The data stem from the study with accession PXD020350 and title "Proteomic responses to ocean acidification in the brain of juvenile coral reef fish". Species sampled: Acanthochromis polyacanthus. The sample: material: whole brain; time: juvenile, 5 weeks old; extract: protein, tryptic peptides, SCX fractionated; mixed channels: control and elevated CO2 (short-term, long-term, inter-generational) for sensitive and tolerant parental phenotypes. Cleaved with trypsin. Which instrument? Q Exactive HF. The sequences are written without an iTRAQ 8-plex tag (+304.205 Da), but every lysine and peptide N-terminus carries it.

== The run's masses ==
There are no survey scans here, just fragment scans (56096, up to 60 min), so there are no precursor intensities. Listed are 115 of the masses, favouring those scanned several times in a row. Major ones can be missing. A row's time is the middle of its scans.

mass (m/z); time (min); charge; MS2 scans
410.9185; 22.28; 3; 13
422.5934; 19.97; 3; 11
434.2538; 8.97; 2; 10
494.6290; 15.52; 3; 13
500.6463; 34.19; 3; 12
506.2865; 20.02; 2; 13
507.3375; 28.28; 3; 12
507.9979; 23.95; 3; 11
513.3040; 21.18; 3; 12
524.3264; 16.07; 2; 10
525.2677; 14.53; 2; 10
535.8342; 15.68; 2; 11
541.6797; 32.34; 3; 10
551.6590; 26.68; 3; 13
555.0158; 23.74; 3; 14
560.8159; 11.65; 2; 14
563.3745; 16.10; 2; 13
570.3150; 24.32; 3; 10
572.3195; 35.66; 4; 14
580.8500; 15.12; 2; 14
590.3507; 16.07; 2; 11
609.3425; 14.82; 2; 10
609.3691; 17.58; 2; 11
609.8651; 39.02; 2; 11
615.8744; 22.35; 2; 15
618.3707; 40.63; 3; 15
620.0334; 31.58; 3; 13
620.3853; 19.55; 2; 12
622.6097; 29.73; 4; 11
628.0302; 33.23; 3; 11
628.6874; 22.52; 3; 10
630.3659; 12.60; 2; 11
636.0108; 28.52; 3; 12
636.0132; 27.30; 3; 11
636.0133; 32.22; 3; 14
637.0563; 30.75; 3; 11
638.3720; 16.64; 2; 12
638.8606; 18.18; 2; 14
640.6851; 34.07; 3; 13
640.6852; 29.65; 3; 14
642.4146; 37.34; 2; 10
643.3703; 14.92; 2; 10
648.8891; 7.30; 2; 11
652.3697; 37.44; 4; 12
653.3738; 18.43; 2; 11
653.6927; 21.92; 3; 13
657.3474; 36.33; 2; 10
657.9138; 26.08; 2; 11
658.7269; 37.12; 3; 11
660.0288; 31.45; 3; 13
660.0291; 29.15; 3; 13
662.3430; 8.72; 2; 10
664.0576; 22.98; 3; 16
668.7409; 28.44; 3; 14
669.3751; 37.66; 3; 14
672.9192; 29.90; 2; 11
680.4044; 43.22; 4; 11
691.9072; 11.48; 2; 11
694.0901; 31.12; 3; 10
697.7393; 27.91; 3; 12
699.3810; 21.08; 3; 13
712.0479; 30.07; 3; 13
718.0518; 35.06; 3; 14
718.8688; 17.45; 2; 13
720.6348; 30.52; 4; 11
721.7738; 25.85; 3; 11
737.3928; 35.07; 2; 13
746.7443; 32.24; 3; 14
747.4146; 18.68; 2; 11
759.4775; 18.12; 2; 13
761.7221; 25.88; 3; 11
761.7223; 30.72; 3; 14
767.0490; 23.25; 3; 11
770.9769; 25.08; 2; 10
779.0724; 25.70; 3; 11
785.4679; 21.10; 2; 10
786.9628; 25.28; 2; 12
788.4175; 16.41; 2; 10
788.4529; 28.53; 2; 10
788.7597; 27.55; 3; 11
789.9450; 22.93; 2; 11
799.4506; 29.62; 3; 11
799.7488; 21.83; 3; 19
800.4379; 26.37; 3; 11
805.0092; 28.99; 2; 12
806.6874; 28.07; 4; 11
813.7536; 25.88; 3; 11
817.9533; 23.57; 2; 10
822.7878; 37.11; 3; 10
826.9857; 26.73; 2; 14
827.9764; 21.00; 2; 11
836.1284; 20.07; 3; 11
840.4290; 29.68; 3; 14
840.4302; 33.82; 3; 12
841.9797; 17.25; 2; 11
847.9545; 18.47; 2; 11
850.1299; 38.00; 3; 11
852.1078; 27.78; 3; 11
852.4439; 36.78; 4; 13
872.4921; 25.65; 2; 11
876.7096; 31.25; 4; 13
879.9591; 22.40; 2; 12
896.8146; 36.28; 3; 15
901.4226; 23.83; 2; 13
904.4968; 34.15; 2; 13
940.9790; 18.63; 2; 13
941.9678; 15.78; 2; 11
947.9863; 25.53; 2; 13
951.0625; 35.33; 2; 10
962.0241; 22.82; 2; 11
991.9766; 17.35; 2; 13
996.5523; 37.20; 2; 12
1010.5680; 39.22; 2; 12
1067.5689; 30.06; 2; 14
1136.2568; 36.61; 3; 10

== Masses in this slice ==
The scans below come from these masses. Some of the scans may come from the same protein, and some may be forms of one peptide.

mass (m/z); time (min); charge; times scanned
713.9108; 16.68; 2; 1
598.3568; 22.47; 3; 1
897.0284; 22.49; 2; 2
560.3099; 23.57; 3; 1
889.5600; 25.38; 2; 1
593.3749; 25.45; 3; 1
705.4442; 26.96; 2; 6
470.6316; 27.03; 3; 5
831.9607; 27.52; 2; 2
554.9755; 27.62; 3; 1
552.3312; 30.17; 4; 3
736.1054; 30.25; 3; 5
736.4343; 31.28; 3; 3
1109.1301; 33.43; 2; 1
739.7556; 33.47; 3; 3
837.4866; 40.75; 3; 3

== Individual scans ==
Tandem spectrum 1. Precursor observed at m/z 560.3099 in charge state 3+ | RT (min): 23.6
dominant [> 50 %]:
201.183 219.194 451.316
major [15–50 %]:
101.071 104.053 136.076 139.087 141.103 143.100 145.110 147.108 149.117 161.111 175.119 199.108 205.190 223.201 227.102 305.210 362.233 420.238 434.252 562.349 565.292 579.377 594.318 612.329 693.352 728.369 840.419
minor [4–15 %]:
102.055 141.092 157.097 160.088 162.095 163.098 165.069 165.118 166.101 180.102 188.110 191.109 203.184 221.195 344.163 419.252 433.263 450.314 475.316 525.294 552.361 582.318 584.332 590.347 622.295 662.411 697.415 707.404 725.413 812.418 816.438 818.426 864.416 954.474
Peak annotations: y(1) +K (451.316) | y(2) +Q (579.377) | b(1) +E (434.252) | b(2) +M (565.292) | b(3) +Q (693.352) | b(4) +F (840.419) | y(2)-NH3 (562.349) | y(3)-CH4SO (662.411) | immonium Q (101.071) | immonium E (102.055) | immonium M (104.053) | whole tag (305.210)
Proposed peptide: EMQFLM(ox)QK
Estimated confidence: 0.99
Other possibilities: none in contention
From: Microtubule-associated protein 1Ab (A0A3Q1EYE7)

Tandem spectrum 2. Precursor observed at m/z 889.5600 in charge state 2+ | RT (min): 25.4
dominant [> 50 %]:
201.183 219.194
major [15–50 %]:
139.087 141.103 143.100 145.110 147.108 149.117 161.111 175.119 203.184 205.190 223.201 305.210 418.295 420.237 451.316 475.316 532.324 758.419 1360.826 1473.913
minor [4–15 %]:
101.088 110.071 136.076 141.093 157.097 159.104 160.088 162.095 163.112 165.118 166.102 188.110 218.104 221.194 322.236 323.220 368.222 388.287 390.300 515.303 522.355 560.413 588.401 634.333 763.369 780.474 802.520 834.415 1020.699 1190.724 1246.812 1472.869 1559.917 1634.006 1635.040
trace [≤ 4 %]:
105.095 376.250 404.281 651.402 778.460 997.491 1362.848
Peak annotations: y(1) +R (175.119) | y(4) +PLF (532.324) | y(6) +PE (758.419) | y(7) +K (1190.724) | y(9) +GI (1360.826) | b(1) +L (418.295) | b(2) +G (475.316) | b(3) +I (588.401) | b(4) +K (1020.699) | b(6) +PE (1246.812) | b(9)^2+ +PLF (802.520) | y(4)-NH3 (515.303) | a(1) (390.300) | a(3) (560.413) | whole tag (305.210)
Proposed peptide: LGIKPEPLFR
Estimated confidence: 0.99
Other possibilities: none in contention
From: Microtubule-associated protein 1Ab (A0A3Q1EYE7)

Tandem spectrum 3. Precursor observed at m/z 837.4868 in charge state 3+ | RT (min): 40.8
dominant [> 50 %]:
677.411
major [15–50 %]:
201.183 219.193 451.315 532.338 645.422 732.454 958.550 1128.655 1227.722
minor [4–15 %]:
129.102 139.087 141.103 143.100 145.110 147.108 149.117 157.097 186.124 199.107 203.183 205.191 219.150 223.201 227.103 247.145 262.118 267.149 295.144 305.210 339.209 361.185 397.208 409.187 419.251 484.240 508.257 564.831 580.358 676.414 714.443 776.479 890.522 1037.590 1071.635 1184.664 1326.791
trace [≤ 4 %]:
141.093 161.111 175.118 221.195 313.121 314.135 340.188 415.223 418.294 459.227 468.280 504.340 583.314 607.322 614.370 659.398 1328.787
Peak annotations: y(1) +K (451.315) | y(2) +E (580.358) | y(3) +P (677.411) | y(3)^2+ (339.209) | y(4) +V (776.479) | y(5) +N (890.522) | y(6) +F (1037.590) | y(7) +F (1184.664) | b(1) +N (419.251) | b(2) +L (532.338) | b(3) +I (645.422) | b(4) +S (732.454) | b(6) +PE (958.550) | b(7) +L (1071.635) | b(8) +G (1128.655) | b(9) +V (1227.722) | b(10) +V (1326.791) | y(3)-H2O (659.398) | b(4)-H2O (714.443) | a(2) (504.340) | int GV-CO (129.102) | int GV (157.097) | int PE-CO (199.107) | int VF-CO (219.150) | int PE (227.103) | int VF (247.145) | int FN (262.118) | int FF-CO (267.149) | int FF (295.144) | int SPE (314.135) | int PEL (340.188) | int FNV (361.185) | int PELG (397.208) | int FFN (409.187) | int VFFN (508.257) | whole tag (305.210)
Proposed peptide: NLISPELGVVFFNVPEK
Estimated confidence: 0.99
Other possibilities: none in contention
From: Microtubule-associated protein 1Ab (A0A3Q1EYE7)

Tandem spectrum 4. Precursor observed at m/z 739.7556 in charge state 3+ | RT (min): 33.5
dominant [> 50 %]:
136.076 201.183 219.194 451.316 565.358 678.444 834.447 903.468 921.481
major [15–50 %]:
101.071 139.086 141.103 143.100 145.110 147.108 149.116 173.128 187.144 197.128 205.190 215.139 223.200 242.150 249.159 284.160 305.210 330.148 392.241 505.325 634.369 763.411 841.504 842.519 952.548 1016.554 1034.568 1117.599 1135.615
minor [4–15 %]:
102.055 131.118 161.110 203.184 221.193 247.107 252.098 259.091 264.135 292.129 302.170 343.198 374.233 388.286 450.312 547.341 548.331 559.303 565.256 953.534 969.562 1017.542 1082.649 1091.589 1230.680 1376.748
Peak annotations: y(1) +K (451.316) | y(2) +N (565.358) | y(3) +L (678.444) | y(4) +Y (841.504) | y(5) +Q (969.562) | y(6) +L (1082.649) | b(1) +S (392.241) | b(2) +I (505.325) | b(3) +E (634.369) | b(4) +E (763.411) | b(5) +A (834.447) | b(6) +S (921.481) | b(7) +L (1034.568) | b(8) +T (1135.615) | b(10) +LQ (1376.748) | y(2)-NH3 (548.331) | y(5)-NH3 (952.548) | b(6)-H2O (903.468) | b(7)-H2O (1016.554) | b(8)-H2O (1117.599) | b(9)-H2O (1230.680) | int LT-CO (187.144) | int LT-H2O (197.128) | int LT (215.139) | int LQ (242.150) | int EE (259.091) | int QY-CO (264.135) | int SLT-H2O (284.160) | int QY (292.129) | int SLT (302.170) | int TLQ (343.198) | immonium Q (101.071) | immonium E (102.055) | immonium Y (136.076) | whole tag (305.210)
Proposed peptide: SIEEASLTLQYLNK
Estimated confidence: 0.99
Other possibilities: none in contention
From: Microtubule-associated protein 1Ab (A0A3Q1EYE7)

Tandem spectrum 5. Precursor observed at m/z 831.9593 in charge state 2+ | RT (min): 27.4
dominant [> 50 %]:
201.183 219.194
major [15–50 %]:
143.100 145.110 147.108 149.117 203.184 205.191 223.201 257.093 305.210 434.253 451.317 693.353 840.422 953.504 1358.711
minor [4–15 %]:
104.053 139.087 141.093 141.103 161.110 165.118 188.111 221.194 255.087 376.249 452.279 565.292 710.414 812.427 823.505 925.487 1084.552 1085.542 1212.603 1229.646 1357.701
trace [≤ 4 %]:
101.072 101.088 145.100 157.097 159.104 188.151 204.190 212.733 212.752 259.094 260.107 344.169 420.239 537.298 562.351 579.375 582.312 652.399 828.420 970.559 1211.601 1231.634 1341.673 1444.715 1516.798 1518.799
Against scan 1, this peptide measures about 16.00 Da lighter. Shared peaks include that scan's b(1), b(2), b(3), b(4), y(1) and y(2).
Peak annotations: y(1) +K (451.317) | y(2) +Q (579.375) | y(3) +M (710.414) | y(4) +L (823.505) | y(5) +F (970.559) | b(1) +E (434.253) | b(2) +M (565.292) | b(3) +Q (693.353) | b(4) +F (840.422) | b(5) +L (953.504) | b(6) +M (1084.552) | b(7) +Q (1212.603) | y(2)-NH3 (562.351) | a(2) (537.298) | a(4) (812.427) | immonium Q (101.072) | immonium M (104.053) | whole tag (305.210)
Proposed peptide: EMQFLMQK
Estimated confidence: 0.99
Other possibilities: none in contention
From: Microtubule-associated protein 1Ab (A0A3Q1EYE7)

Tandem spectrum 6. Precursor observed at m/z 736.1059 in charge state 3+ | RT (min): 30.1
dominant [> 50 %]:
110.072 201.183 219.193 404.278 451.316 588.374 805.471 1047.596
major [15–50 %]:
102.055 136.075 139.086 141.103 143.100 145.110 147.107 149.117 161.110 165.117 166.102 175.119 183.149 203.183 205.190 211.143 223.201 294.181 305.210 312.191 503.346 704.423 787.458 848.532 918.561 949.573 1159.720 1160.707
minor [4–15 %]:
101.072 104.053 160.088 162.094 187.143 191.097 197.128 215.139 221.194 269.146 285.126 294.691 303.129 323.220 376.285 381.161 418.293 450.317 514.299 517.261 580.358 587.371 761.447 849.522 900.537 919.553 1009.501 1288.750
Peak annotations: y(1) +K (451.316) | y(2) +H (588.374) | y(2)^2+ (294.691) | y(4) +LF (848.532) | y(5) +T (949.573) | y(7) +PI (1159.720) | y(7)^2+ (580.358) | y(8) +E (1288.750) | b(1) +V (404.278) | b(2) +V (503.346) | b(4) +SN (704.423) | b(5) +T (805.471) | b(6) +I (918.561) | b(7) +E (1047.596) | b(5)-H2O (787.458) | b(6)-H2O (900.537) | a(1) (376.285) | int PI-CO (183.149) | int TI-CO (187.143) | int TI-H2O (197.128) | int PI (211.143) | int TI (215.139) | int PIT-H2O (294.181) | int SNT (303.129) | int PIT (312.191) | immonium E (102.055) | immonium H (110.072) | whole tag (305.210)
Proposed peptide: VVSNTIEPITLFHK
Estimated confidence: 0.99
Other possibilities: none in contention
From: Microtubule-associated protein 1Ab (A0A3Q1EYE7)

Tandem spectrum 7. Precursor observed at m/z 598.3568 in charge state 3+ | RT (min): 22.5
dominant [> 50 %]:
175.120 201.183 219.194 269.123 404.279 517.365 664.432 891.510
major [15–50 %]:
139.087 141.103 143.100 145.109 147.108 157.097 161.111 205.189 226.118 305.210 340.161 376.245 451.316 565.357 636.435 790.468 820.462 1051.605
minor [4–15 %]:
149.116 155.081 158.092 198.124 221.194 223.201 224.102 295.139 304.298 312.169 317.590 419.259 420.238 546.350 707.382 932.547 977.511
Peak annotations: y(1) +K (451.316) | y(2) +N (565.357) | y(4) +PQ (790.468) | b(1) +V (404.279) | b(2) +L (517.365) | b(3) +F (664.432) | b(6) +PGN (932.547) | a(3) (636.435) | int PGN (269.123) | int PQN (340.161) | whole tag (305.210)
Proposed peptide: VLFPGNAPQNK
Estimated confidence: 0.99
Other possibilities: none in contention
From: Microtubule-associated protein 1Ab (A0A3Q1EYE7)

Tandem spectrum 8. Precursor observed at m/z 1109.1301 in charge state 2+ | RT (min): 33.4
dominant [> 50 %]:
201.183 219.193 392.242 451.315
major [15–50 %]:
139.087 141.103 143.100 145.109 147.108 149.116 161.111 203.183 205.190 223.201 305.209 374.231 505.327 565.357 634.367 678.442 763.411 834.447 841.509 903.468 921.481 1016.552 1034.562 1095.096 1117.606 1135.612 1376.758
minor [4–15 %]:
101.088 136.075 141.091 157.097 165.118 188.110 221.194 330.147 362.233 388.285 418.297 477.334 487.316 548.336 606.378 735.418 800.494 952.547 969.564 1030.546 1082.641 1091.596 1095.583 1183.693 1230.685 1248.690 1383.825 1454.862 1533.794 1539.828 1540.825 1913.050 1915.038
The same neutral mass as scan 4, at another charge and at about the same time. The peaks in common include that scan's b(8), b(10), y(1), y(2), y(3), y(4), y(5) and y(6).
Peak annotations: y(1) +K (451.315) | y(2) +N (565.357) | y(3) +L (678.442) | y(4) +Y (841.509) | y(5) +Q (969.564) | y(6) +L (1082.641) | y(7) +T (1183.693) | y(9) +SL (1383.825) | y(10) +A (1454.862) | b(1) +S (392.242) | b(2) +I (505.327) | b(3) +E (634.367) | b(4) +E (763.411) | b(5) +A (834.447) | b(6) +S (921.481) | b(7) +L (1034.562) | b(8) +T (1135.612) | b(9) +L (1248.690) | b(10) +Q (1376.758) | b(11) +Y (1539.828) | y(2)-NH3 (548.336) | y(5)-NH3 (952.547) | b(2)-H2O (487.316) | b(6)-H2O (903.468) | b(7)-H2O (1016.552) | b(8)-H2O (1117.606) | b(9)-H2O (1230.685) | a(2) (477.334) | a(3) (606.378) | a(4) (735.418) | immonium Y (136.075) | whole tag (305.209) | b(11) isotope (1540.825)
Proposed peptide: SIEEASLTLQYLNK
Estimated confidence: 0.99
Other possibilities: none in contention
From: Microtubule-associated protein 1Ab (A0A3Q1EYE7)

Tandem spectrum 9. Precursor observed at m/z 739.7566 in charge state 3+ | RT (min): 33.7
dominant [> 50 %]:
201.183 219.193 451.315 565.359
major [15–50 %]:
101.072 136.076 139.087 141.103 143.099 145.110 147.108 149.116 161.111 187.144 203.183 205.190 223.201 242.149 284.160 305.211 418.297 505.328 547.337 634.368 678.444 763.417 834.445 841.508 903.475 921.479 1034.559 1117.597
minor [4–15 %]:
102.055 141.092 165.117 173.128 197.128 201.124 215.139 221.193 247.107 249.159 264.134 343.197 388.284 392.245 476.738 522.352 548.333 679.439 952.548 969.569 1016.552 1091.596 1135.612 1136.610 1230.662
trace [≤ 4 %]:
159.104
The same neutral mass as scan 8, at another charge and at about the same time. Recurring here: scan 8's b(6), b(7), b(8), y(1), y(2), y(3), y(4) and y(5).
Peak annotations: y(1) +K (451.315) | y(2) +N (565.359) | y(3) +L (678.444) | y(4) +Y (841.508) | y(5) +Q (969.569) | b(1) +S (392.245) | b(2) +I (505.328) | b(3) +E (634.368) | b(4) +E (763.417) | b(5) +A (834.445) | b(6) +S (921.479) | b(7) +L (1034.559) | b(8) +T (1135.612) | y(2)-NH3 (548.333) | y(5)-NH3 (952.548) | b(6)-H2O (903.475) | b(7)-H2O (1016.552) | b(8)-H2O (1117.597) | int SL-CO (173.128) | int LT-CO (187.144) | int LT-H2O (197.128) | int SL (201.124) | int LT (215.139) | int LQ (242.149) | int TLQ (343.197) | immonium Q (101.072) | immonium E (102.055) | immonium Y (136.076) | whole tag (305.211) | b(8) isotope (1136.610)
Proposed peptide: SIEEASLTLQYLNK
Estimated confidence: 0.99
Other possibilities: none in contention
From: Microtubule-associated protein 1Ab (A0A3Q1EYE7)

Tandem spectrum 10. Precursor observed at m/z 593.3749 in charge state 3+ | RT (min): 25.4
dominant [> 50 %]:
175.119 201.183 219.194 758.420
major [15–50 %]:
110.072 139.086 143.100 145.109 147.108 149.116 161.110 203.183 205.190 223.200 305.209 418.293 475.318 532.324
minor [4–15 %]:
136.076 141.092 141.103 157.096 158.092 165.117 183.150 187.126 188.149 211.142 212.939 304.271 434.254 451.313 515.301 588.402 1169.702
The same neutral mass as scan 2, in a different charge state and at about the same time. Recurring here: that scan's b(1), b(2), b(3), y(1), y(4) and y(6).
Peak annotations: y(1) +R (175.119) | y(4) +PLF (532.324) | y(6) +PE (758.420) | b(1) +L (418.293) | b(2) +G (475.318) | b(3) +I (588.402) | y(1)-NH3 (158.092) | y(4)-NH3 (515.301)
Proposed peptide: LGIKPEPLFR
Estimated confidence: 0.99
Other possibilities: none in contention
From: Microtubule-associated protein 1Ab (A0A3Q1EYE7)

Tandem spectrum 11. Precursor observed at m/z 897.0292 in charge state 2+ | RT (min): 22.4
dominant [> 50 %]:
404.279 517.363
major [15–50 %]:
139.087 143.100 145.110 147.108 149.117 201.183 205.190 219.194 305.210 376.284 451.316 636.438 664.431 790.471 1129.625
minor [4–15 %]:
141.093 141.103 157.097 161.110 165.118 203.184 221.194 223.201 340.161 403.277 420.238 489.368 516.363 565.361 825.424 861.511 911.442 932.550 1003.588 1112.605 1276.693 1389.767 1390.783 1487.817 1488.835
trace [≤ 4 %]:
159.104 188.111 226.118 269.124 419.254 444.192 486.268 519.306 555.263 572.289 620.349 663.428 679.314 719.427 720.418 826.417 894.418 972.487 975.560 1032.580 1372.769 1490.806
The same neutral mass as scan 7, in a different charge state and at about the same time. Recurring here: that scan's b(1), b(2), b(3), b(6), y(1), y(2) and y(4).
Peak annotations: y(1) +K (451.316) | y(2) +N (565.361) | y(4) +PQ (790.471) | y(5) +A (861.511) | y(6) +N (975.560) | y(7) +G (1032.580) | y(8) +P (1129.625) | y(9) +F (1276.693) | y(10) +L (1389.767) | b(1) +V (404.279) | b(2) +L (517.363) | b(3) +F (664.431) | b(6) +PGN (932.550) | b(7) +A (1003.588) | y(8)-NH3 (1112.605) | y(10)-NH3 (1372.769) | a(1) (376.284) | a(2) (489.368) | a(3) (636.438) | int PQ (226.118) | int PGN (269.124) | int PQN (340.161) | whole tag (305.210)
Proposed peptide: VLFPGNAPQNK
Estimated confidence: 0.99
Other possibilities: none in contention
From: Microtubule-associated protein 1Ab (A0A3Q1EYE7)

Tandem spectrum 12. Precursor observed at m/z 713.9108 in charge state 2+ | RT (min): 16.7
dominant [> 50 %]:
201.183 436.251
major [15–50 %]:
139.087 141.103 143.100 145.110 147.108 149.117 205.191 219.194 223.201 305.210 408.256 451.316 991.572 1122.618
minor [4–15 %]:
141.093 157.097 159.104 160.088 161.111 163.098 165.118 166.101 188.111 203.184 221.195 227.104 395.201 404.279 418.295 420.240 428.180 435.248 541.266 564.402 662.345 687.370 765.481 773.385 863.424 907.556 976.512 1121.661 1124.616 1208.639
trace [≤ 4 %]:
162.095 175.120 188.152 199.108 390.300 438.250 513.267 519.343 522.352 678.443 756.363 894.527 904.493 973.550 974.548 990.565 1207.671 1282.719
Peak annotations: y(1) +K (451.316) | y(2) +L (564.402) | y(3) +N (678.443) | y(4) +S (765.481) | y(5) +E (894.527) | y(6) +P (991.572) | b(1) +M (436.251) | b(3) +PE (662.345) | b(5) +SN (863.424) | b(6) +L (976.512) | y(6)-H2O (973.550) | y(6)-NH3 (974.548) | a(1) (408.256) | int PESN (428.180) | whole tag (305.210)
Proposed peptide: MPESNLK
Estimated confidence: 0.99
Other possibilities: none in contention
From: Microtubule-associated protein 1Ab (A0A3Q1EYE7)

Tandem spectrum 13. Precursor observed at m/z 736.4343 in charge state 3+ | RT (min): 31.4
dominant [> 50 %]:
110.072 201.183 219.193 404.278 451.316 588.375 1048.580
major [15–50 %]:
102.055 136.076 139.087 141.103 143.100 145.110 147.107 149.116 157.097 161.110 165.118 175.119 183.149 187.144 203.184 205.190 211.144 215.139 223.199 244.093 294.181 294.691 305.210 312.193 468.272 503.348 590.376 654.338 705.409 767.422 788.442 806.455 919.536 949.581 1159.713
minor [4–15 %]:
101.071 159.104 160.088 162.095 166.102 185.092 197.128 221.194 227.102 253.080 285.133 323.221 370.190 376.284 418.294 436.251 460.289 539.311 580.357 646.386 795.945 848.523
Relative to scan 6, this peptide measures about 0.99 Da heavier. Recurring here: that scan's b(2), y(1), y(2), y(2)^2+, y(4), y(5), y(7) and y(7)^2+. Moved by the same mass: scan 6's b(4) to 705.409, b(5) to 806.455, b(6) to 919.536, b(7) to 1048.580.
Peak annotations: y(1) +K (451.316) | y(2) +H (588.375) | y(2)^2+ (294.691) | y(4) +LF (848.523) | y(5) +T (949.581) | y(7) +PI (1159.713) | y(7)^2+ (580.357) | b(1) +V (404.278) | b(2) +V (503.348) | b(3) +S (590.376) | b(4) +N(deam) (705.409) | b(5) +T (806.455) | b(6) +I (919.536) | b(7) +E (1048.580) | b(5)-H2O (788.442) | a(1) (376.284) | int PIT-H2O (294.181) | int PIT (312.193) | immonium E (102.055) | immonium H (110.072) | whole tag (305.210)
Proposed peptide: VVSN(deam)TIEPITLFHK
Estimated confidence: 0.99
Other possibilities: none in contention
From: Microtubule-associated protein 1Ab (A0A3Q1EYE7)

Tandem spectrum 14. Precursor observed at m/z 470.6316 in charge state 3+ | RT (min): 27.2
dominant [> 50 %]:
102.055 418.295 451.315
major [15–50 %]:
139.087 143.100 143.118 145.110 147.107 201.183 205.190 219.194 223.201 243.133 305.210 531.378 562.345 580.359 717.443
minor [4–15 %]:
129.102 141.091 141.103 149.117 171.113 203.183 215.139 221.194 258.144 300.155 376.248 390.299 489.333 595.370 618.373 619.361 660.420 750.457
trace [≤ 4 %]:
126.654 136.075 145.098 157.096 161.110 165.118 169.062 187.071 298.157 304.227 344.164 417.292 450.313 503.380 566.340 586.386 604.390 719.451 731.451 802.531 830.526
Peak annotations: y(1) +K (451.315) | y(2) +E (580.359) | y(4) +GL (750.457) | b(1) +I (418.295) | b(2) +L (531.378) | b(3) +E (660.420) | b(4) +G (717.443) | b(5) +L (830.526) | y(2)-H2O (562.345) | a(1) (390.299) | a(2) (503.380) | a(5) (802.531) | int LEG (300.155) | immonium E (102.055) | whole tag (305.210)
Proposed peptide: ILEGLEK
Estimated confidence: 0.90
Other possibilities: LLEGLEK [0.05]
The I/L forms fit the peaks equally well.
From: Microtubule-associated protein 1Ab (A0A3Q1EYE7)

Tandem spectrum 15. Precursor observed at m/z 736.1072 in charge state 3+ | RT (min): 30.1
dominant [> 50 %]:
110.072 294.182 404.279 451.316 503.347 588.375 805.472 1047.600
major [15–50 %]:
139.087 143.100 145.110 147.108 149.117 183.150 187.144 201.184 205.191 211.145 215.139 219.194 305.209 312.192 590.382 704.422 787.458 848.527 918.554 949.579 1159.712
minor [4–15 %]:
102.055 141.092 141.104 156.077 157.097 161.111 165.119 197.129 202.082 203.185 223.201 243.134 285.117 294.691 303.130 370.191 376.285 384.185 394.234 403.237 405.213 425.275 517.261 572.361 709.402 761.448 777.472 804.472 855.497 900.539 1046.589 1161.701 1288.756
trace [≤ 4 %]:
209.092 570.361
Same precursor as scan 6 and at about the same time. Shared peaks include scan 6's b(7), y(1), y(2), y(2)^2+, y(4), y(5), y(7) and y(8).
Peak annotations: y(1) +K (451.316) | y(2) +H (588.375) | y(2)^2+ (294.691) | y(4) +LF (848.527) | y(5) +T (949.579) | y(7) +PI (1159.712) | y(8) +E (1288.756) | b(1) +V (404.279) | b(2) +V (503.347) | b(3) +S (590.382) | b(4) +N (704.422) | b(5) +T (805.472) | b(6) +I (918.554) | b(7) +E (1047.600) | y(2)-H2O (570.361) | b(5)-H2O (787.458) | b(6)-H2O (900.539) | a(1) (376.285) | a(5) (777.472) | int PI-CO (183.150) | int TI-CO (187.144) | int TI-H2O (197.129) | int SN (202.082) | int PI (211.145) | int TI (215.139) | int IE (243.134) | int SNT-H2O (285.117) | int PIT-H2O (294.182) | int SNT (303.130) | int PIT (312.192) | int PITL (425.275) | int PITLFH (709.402) | immonium E (102.055) | immonium H (110.072) | whole tag (305.209)
Proposed peptide: VVSNTIEPITLFHK
Estimated confidence: 0.99
Other possibilities: none in contention
From: Microtubule-associated protein 1Ab (A0A3Q1EYE7)

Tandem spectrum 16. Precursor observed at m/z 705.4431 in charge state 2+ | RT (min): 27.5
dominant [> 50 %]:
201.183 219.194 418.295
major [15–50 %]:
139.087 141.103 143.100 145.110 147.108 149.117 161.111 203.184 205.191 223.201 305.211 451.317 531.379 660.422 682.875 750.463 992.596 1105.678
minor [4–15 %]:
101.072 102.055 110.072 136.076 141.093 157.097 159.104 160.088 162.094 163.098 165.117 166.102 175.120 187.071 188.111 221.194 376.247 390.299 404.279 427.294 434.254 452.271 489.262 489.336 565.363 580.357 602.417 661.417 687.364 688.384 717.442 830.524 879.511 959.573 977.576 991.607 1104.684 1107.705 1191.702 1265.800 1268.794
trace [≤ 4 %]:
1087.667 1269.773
Same neutral mass as scan 14, at another charge and at about the same time. The peaks in common include scan 14's b(1), b(2), b(3), b(4), b(5), y(1), y(2) and y(4).
Peak annotations: y(1) +K (451.317) | y(2) +E (580.357) | y(4) +GL (750.463) | y(5) +E (879.511) | y(6) +L (992.596) | b(1) +I (418.295) | b(2) +L (531.379) | b(3) +E (660.422) | b(4) +G (717.442) | b(5) +L (830.524) | b(6) +E (959.573) | a(1) (390.299) | immonium E (102.055) | whole tag (305.211)
Proposed peptide: ILEGLEK
Estimated confidence: 0.90
Other possibilities: LLEGLEK [0.05]
The I/L forms fit the peaks equally well.
From: Microtubule-associated protein 1Ab (A0A3Q1EYE7)

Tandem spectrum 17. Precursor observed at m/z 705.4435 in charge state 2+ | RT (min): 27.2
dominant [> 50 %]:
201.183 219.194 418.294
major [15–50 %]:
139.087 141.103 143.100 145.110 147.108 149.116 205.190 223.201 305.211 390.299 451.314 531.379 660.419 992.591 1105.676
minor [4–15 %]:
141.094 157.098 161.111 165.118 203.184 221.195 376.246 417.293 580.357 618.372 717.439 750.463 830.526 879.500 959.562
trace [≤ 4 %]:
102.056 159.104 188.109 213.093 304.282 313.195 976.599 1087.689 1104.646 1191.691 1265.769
The same neutral mass as scan 14, at another charge and at about the same time. The peaks in common include that scan's b(1), b(2), b(3), b(4), b(5), y(1), y(2) and y(4).
Peak annotations: y(1) +K (451.314) | y(2) +E (580.357) | y(4) +GL (750.463) | y(5) +E (879.500) | y(6) +L (992.591) | b(1) +I (418.294) | b(2) +L (531.379) | b(3) +E (660.419) | b(4) +G (717.439) | b(5) +L (830.526) | b(6) +E (959.562) | a(1) (390.299) | immonium E (102.056) | whole tag (305.211)
Proposed peptide: ILEGLEK
Estimated confidence: 0.90
Other possibilities: LLEGLEK [0.05]
The I/L forms fit the peaks equally well.
From: Microtubule-associated protein 1Ab (A0A3Q1EYE7)

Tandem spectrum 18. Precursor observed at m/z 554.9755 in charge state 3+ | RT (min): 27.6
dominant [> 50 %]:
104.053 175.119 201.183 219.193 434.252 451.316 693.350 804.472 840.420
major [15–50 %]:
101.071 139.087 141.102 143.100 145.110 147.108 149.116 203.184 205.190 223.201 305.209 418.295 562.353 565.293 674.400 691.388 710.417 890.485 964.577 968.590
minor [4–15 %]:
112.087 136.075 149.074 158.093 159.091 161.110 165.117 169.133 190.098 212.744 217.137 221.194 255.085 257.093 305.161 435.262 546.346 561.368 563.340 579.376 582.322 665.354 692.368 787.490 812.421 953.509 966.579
The same neutral mass as scan 5, at another charge and at about the same time. Shared peaks include scan 5's b(1), b(2), b(3), b(4), b(5), y(1), y(2) and y(3).
Peak annotations: y(1) +K (451.316) | y(2) +Q (579.376) | y(3) +M (710.417) | b(1) +E (434.252) | b(2) +M (565.293) | b(3) +Q (693.350) | b(4) +F (840.420) | b(5) +L (953.509) | y(2)-H2O (561.368) | y(2)-NH3 (562.353) | a(3) (665.354) | a(4) (812.421) | immonium Q (101.071) | immonium M (104.053) | whole tag (305.209)
Proposed peptide: EMQFLMQK
Estimated confidence: 0.99
Other possibilities: none in contention
From: Microtubule-associated protein 1Ab (A0A3Q1EYE7)

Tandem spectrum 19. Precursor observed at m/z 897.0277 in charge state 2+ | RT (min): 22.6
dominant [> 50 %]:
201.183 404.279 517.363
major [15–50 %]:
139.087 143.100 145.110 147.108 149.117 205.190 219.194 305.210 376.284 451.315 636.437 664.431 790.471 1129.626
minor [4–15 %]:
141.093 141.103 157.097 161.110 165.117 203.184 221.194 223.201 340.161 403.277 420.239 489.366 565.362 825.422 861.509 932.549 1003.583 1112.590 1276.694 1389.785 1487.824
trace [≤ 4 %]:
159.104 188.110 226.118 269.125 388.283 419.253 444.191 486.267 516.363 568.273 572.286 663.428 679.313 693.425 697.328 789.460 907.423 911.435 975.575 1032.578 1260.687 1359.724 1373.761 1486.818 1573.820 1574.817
The same precursor as scan 11 and at about the same time. Shared peaks include scan 11's y(1), y(2), y(4), y(5), y(7), y(8), y(9) and y(10).
Peak annotations: y(1) +K (451.315) | y(2) +N (565.362) | y(3) +Q (693.425) | y(4) +P (790.471) | y(5) +A (861.509) | y(7) +GN (1032.578) | y(8) +P (1129.626) | y(9) +F (1276.694) | y(10) +L (1389.785) | b(1) +V (404.279) | b(2) +L (517.363) | b(3) +F (664.431) | b(6) +PGN (932.549) | b(7) +A (1003.583) | y(8)-NH3 (1112.590) | a(1) (376.284) | a(2) (489.366) | a(3) (636.437) | int PQ (226.118) | int PGN (269.125) | int PQN (340.161) | whole tag (305.210)
Proposed peptide: VLFPGNAPQNK
Estimated confidence: 0.99
Other possibilities: none in contention
From: Microtubule-associated protein 1Ab (A0A3Q1EYE7)

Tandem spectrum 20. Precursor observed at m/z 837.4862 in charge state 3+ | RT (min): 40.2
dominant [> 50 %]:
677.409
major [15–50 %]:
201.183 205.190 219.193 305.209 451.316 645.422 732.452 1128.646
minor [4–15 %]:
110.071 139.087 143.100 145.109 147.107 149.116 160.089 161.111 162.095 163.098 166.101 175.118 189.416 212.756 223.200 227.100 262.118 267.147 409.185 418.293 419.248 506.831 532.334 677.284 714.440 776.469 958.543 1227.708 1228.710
Same precursor as scan 3. The peaks in common include scan 3's b(3), b(4), b(6), b(8), b(9), y(1), y(3) and y(4).
Peak annotations: y(1) +K (451.316) | y(3) +PE (677.409) | y(4) +V (776.469) | b(1) +N (419.248) | b(2) +L (532.334) | b(3) +I (645.422) | b(4) +S (732.452) | b(6) +PE (958.543) | b(8) +LG (1128.646) | b(9) +V (1227.708) | b(4)-H2O (714.440) | int PE (227.100) | int FN (262.118) | int FFN (409.185) | whole tag (305.209) | b(9) isotope (1228.710)
Proposed peptide: NLISPELGVVFFNVPEK
Estimated confidence: 0.99
Other possibilities: none in contention
From: Microtubule-associated protein 1Ab (A0A3Q1EYE7)

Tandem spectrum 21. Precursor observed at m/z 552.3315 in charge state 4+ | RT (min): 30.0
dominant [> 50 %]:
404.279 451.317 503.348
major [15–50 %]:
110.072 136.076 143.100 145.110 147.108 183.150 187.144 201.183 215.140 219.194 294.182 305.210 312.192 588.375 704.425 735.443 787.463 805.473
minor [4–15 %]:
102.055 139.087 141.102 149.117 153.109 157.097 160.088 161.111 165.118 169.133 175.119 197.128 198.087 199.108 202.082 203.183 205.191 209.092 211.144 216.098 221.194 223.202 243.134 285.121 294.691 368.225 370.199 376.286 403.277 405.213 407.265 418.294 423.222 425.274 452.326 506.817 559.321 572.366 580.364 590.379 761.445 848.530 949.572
The same neutral mass as scan 6, in a different charge state and at about the same time. Recurring here: scan 6's b(4), b(5), y(1), y(2), y(2)^2+, y(4), y(5) and y(7)^2+.
Peak annotations: y(1) +K (451.317) | y(2) +H (588.375) | y(2)^2+ (294.691) | y(3) +F (735.443) | y(3)^2+ (368.225) | y(4) +L (848.530) | y(5) +T (949.572) | y(7)^2+ +PI (580.364) | b(1) +V (404.279) | b(2) +V (503.348) | b(3) +S (590.379) | b(4) +N (704.425) | b(5) +T (805.473) | b(3)-H2O (572.366) | b(5)-H2O (787.463) | a(1) (376.286) | int PI-CO (183.150) | int TI-CO (187.144) | int TI-H2O (197.128) | int NT-H2O (198.087) | int SN (202.082) | int PI (211.144) | int TI (215.140) | int NT (216.098) | int IE (243.134) | int PIT-H2O (294.182) | int PIT (312.192) | int PITL (425.274) | immonium E (102.055) | immonium H (110.072) | whole tag (305.210)
Proposed peptide: VVSNTIEPITLFHK
Estimated confidence: 0.99
Other possibilities: none in contention
From: Microtubule-associated protein 1Ab (A0A3Q1EYE7)

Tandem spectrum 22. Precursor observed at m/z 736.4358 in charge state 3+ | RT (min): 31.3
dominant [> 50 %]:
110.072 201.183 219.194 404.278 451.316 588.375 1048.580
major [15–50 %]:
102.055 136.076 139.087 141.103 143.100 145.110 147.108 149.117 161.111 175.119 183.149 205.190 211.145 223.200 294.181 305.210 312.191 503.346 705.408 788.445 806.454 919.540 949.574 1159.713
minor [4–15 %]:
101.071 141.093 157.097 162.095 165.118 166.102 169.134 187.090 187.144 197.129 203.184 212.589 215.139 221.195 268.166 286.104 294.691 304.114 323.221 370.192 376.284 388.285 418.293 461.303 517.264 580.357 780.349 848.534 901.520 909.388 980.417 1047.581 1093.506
Same precursor as scan 13 and at about the same time. Recurring here: that scan's b(7), y(1), y(2), y(2)^2+, y(4), y(5), y(7) and y(7)^2+.
Peak annotations: y(1) +K (451.316) | y(2) +H (588.375) | y(2)^2+ (294.691) | y(4) +LF (848.534) | y(5) +T (949.574) | y(7) +PI (1159.713) | y(7)^2+ (580.357) | b(1) +V (404.278) | b(2) +V (503.346) | b(4) +SN(deam) (705.408) | b(5) +T (806.454) | b(6) +I (919.540) | b(7) +E (1048.580) | b(5)-H2O (788.445) | b(6)-H2O (901.520) | a(1) (376.284) | int PI-CO (183.149) | int TI-CO (187.144) | int TI-H2O (197.129) | int PI (211.145) | int TI (215.139) | int SN(deam)T-H2O (286.104) | int PIT-H2O (294.181) | int SN(deam)T (304.114) | int PIT (312.191) | immonium E (102.055) | immonium H (110.072) | whole tag (305.210)
Proposed peptide: VVSN(deam)TIEPITLFHK
Estimated confidence: 0.95
Other possibilities: none in contention
From: Microtubule-associated protein 1Ab (A0A3Q1EYE7)

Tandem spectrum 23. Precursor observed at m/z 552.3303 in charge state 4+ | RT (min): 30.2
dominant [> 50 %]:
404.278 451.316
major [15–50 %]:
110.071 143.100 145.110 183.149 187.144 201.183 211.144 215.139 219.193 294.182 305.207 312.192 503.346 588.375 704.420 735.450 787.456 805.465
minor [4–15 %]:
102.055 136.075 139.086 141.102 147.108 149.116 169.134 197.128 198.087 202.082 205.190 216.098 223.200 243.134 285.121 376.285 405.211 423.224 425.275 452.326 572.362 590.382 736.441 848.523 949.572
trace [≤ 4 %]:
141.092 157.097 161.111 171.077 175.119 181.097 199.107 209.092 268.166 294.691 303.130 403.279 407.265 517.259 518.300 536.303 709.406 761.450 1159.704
The same neutral mass as scan 6, in a different charge state and at about the same time. Shared peaks include scan 6's b(4), b(5), y(1), y(2), y(2)^2+, y(4), y(5) and y(7).
Peak annotations: y(1) +K (451.316) | y(2) +H (588.375) | y(2)^2+ (294.691) | y(4) +LF (848.523) | y(5) +T (949.572) | y(7) +PI (1159.704) | b(1) +V (404.278) | b(2) +V (503.346) | b(3) +S (590.382) | b(4) +N (704.420) | b(5) +T (805.465) | b(3)-H2O (572.362) | b(5)-H2O (787.456) | a(1) (376.285) | int PI-CO (183.149) | int TI-CO (187.144) | int TI-H2O (197.128) | int NT-H2O (198.087) | int SN (202.082) | int PI (211.144) | int TI (215.139) | int NT (216.098) | int IE (243.134) | int PIT-H2O (294.182) | int SNT (303.130) | int PIT (312.192) | int PITL (425.275) | immonium E (102.055) | immonium H (110.071)
Proposed peptide: VVSNTIEPITLFHK
Estimated confidence: 0.99
Other possibilities: none in contention
From: Microtubule-associated protein 1Ab (A0A3Q1EYE7)

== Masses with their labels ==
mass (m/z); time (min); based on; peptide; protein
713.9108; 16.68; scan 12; MPESNLK; Microtubule-associated protein 1Ab (A0A3Q1EYE7)
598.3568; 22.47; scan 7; VLFPGNAPQNK; Microtubule-associated protein 1Ab (A0A3Q1EYE7)
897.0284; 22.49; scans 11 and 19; VLFPGNAPQNK; Microtubule-associated protein 1Ab (A0A3Q1EYE7)
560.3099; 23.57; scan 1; EMQFLM(ox)QK; Microtubule-associated protein 1Ab (A0A3Q1EYE7)
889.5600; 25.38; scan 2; LGIKPEPLFR; Microtubule-associated protein 1Ab (A0A3Q1EYE7)
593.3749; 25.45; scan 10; LGIKPEPLFR; Microtubule-associated protein 1Ab (A0A3Q1EYE7)
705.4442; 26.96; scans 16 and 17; ILEGLEK; Microtubule-associated protein 1Ab (A0A3Q1EYE7)
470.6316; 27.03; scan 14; ILEGLEK; Microtubule-associated protein 1Ab (A0A3Q1EYE7)
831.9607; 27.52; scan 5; EMQFLMQK; Microtubule-associated protein 1Ab (A0A3Q1EYE7)
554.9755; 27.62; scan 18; EMQFLMQK; Microtubule-associated protein 1Ab (A0A3Q1EYE7)
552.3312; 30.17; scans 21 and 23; VVSNTIEPITLFHK; Microtubule-associated protein 1Ab (A0A3Q1EYE7)
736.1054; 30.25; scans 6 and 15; VVSNTIEPITLFHK; Microtubule-associated protein 1Ab (A0A3Q1EYE7)
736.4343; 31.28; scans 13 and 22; VVSN(deam)TIEPITLFHK; Microtubule-associated protein 1Ab (A0A3Q1EYE7)
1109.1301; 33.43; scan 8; SIEEASLTLQYLNK; Microtubule-associated protein 1Ab (A0A3Q1EYE7)
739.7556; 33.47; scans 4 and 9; SIEEASLTLQYLNK; Microtubule-associated protein 1Ab (A0A3Q1EYE7)
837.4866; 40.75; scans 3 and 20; NLISPELGVVFFNVPEK; Microtubule-associated protein 1Ab (A0A3Q1EYE7)

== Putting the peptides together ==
- Scans 1, 2, 3, 4, 5, 6, 7, 8, 9, 10, 11, 12, 13, 14, 15, 16, 17, 18, 19, 20, 21, 22 and 23: 8 peptides of Microtubule-associated protein 1Ab (A0A3Q1EYE7). These scans cover residues 126-142, 145-151, 155-192, 211-218 and 265-282 of its 4070 residues.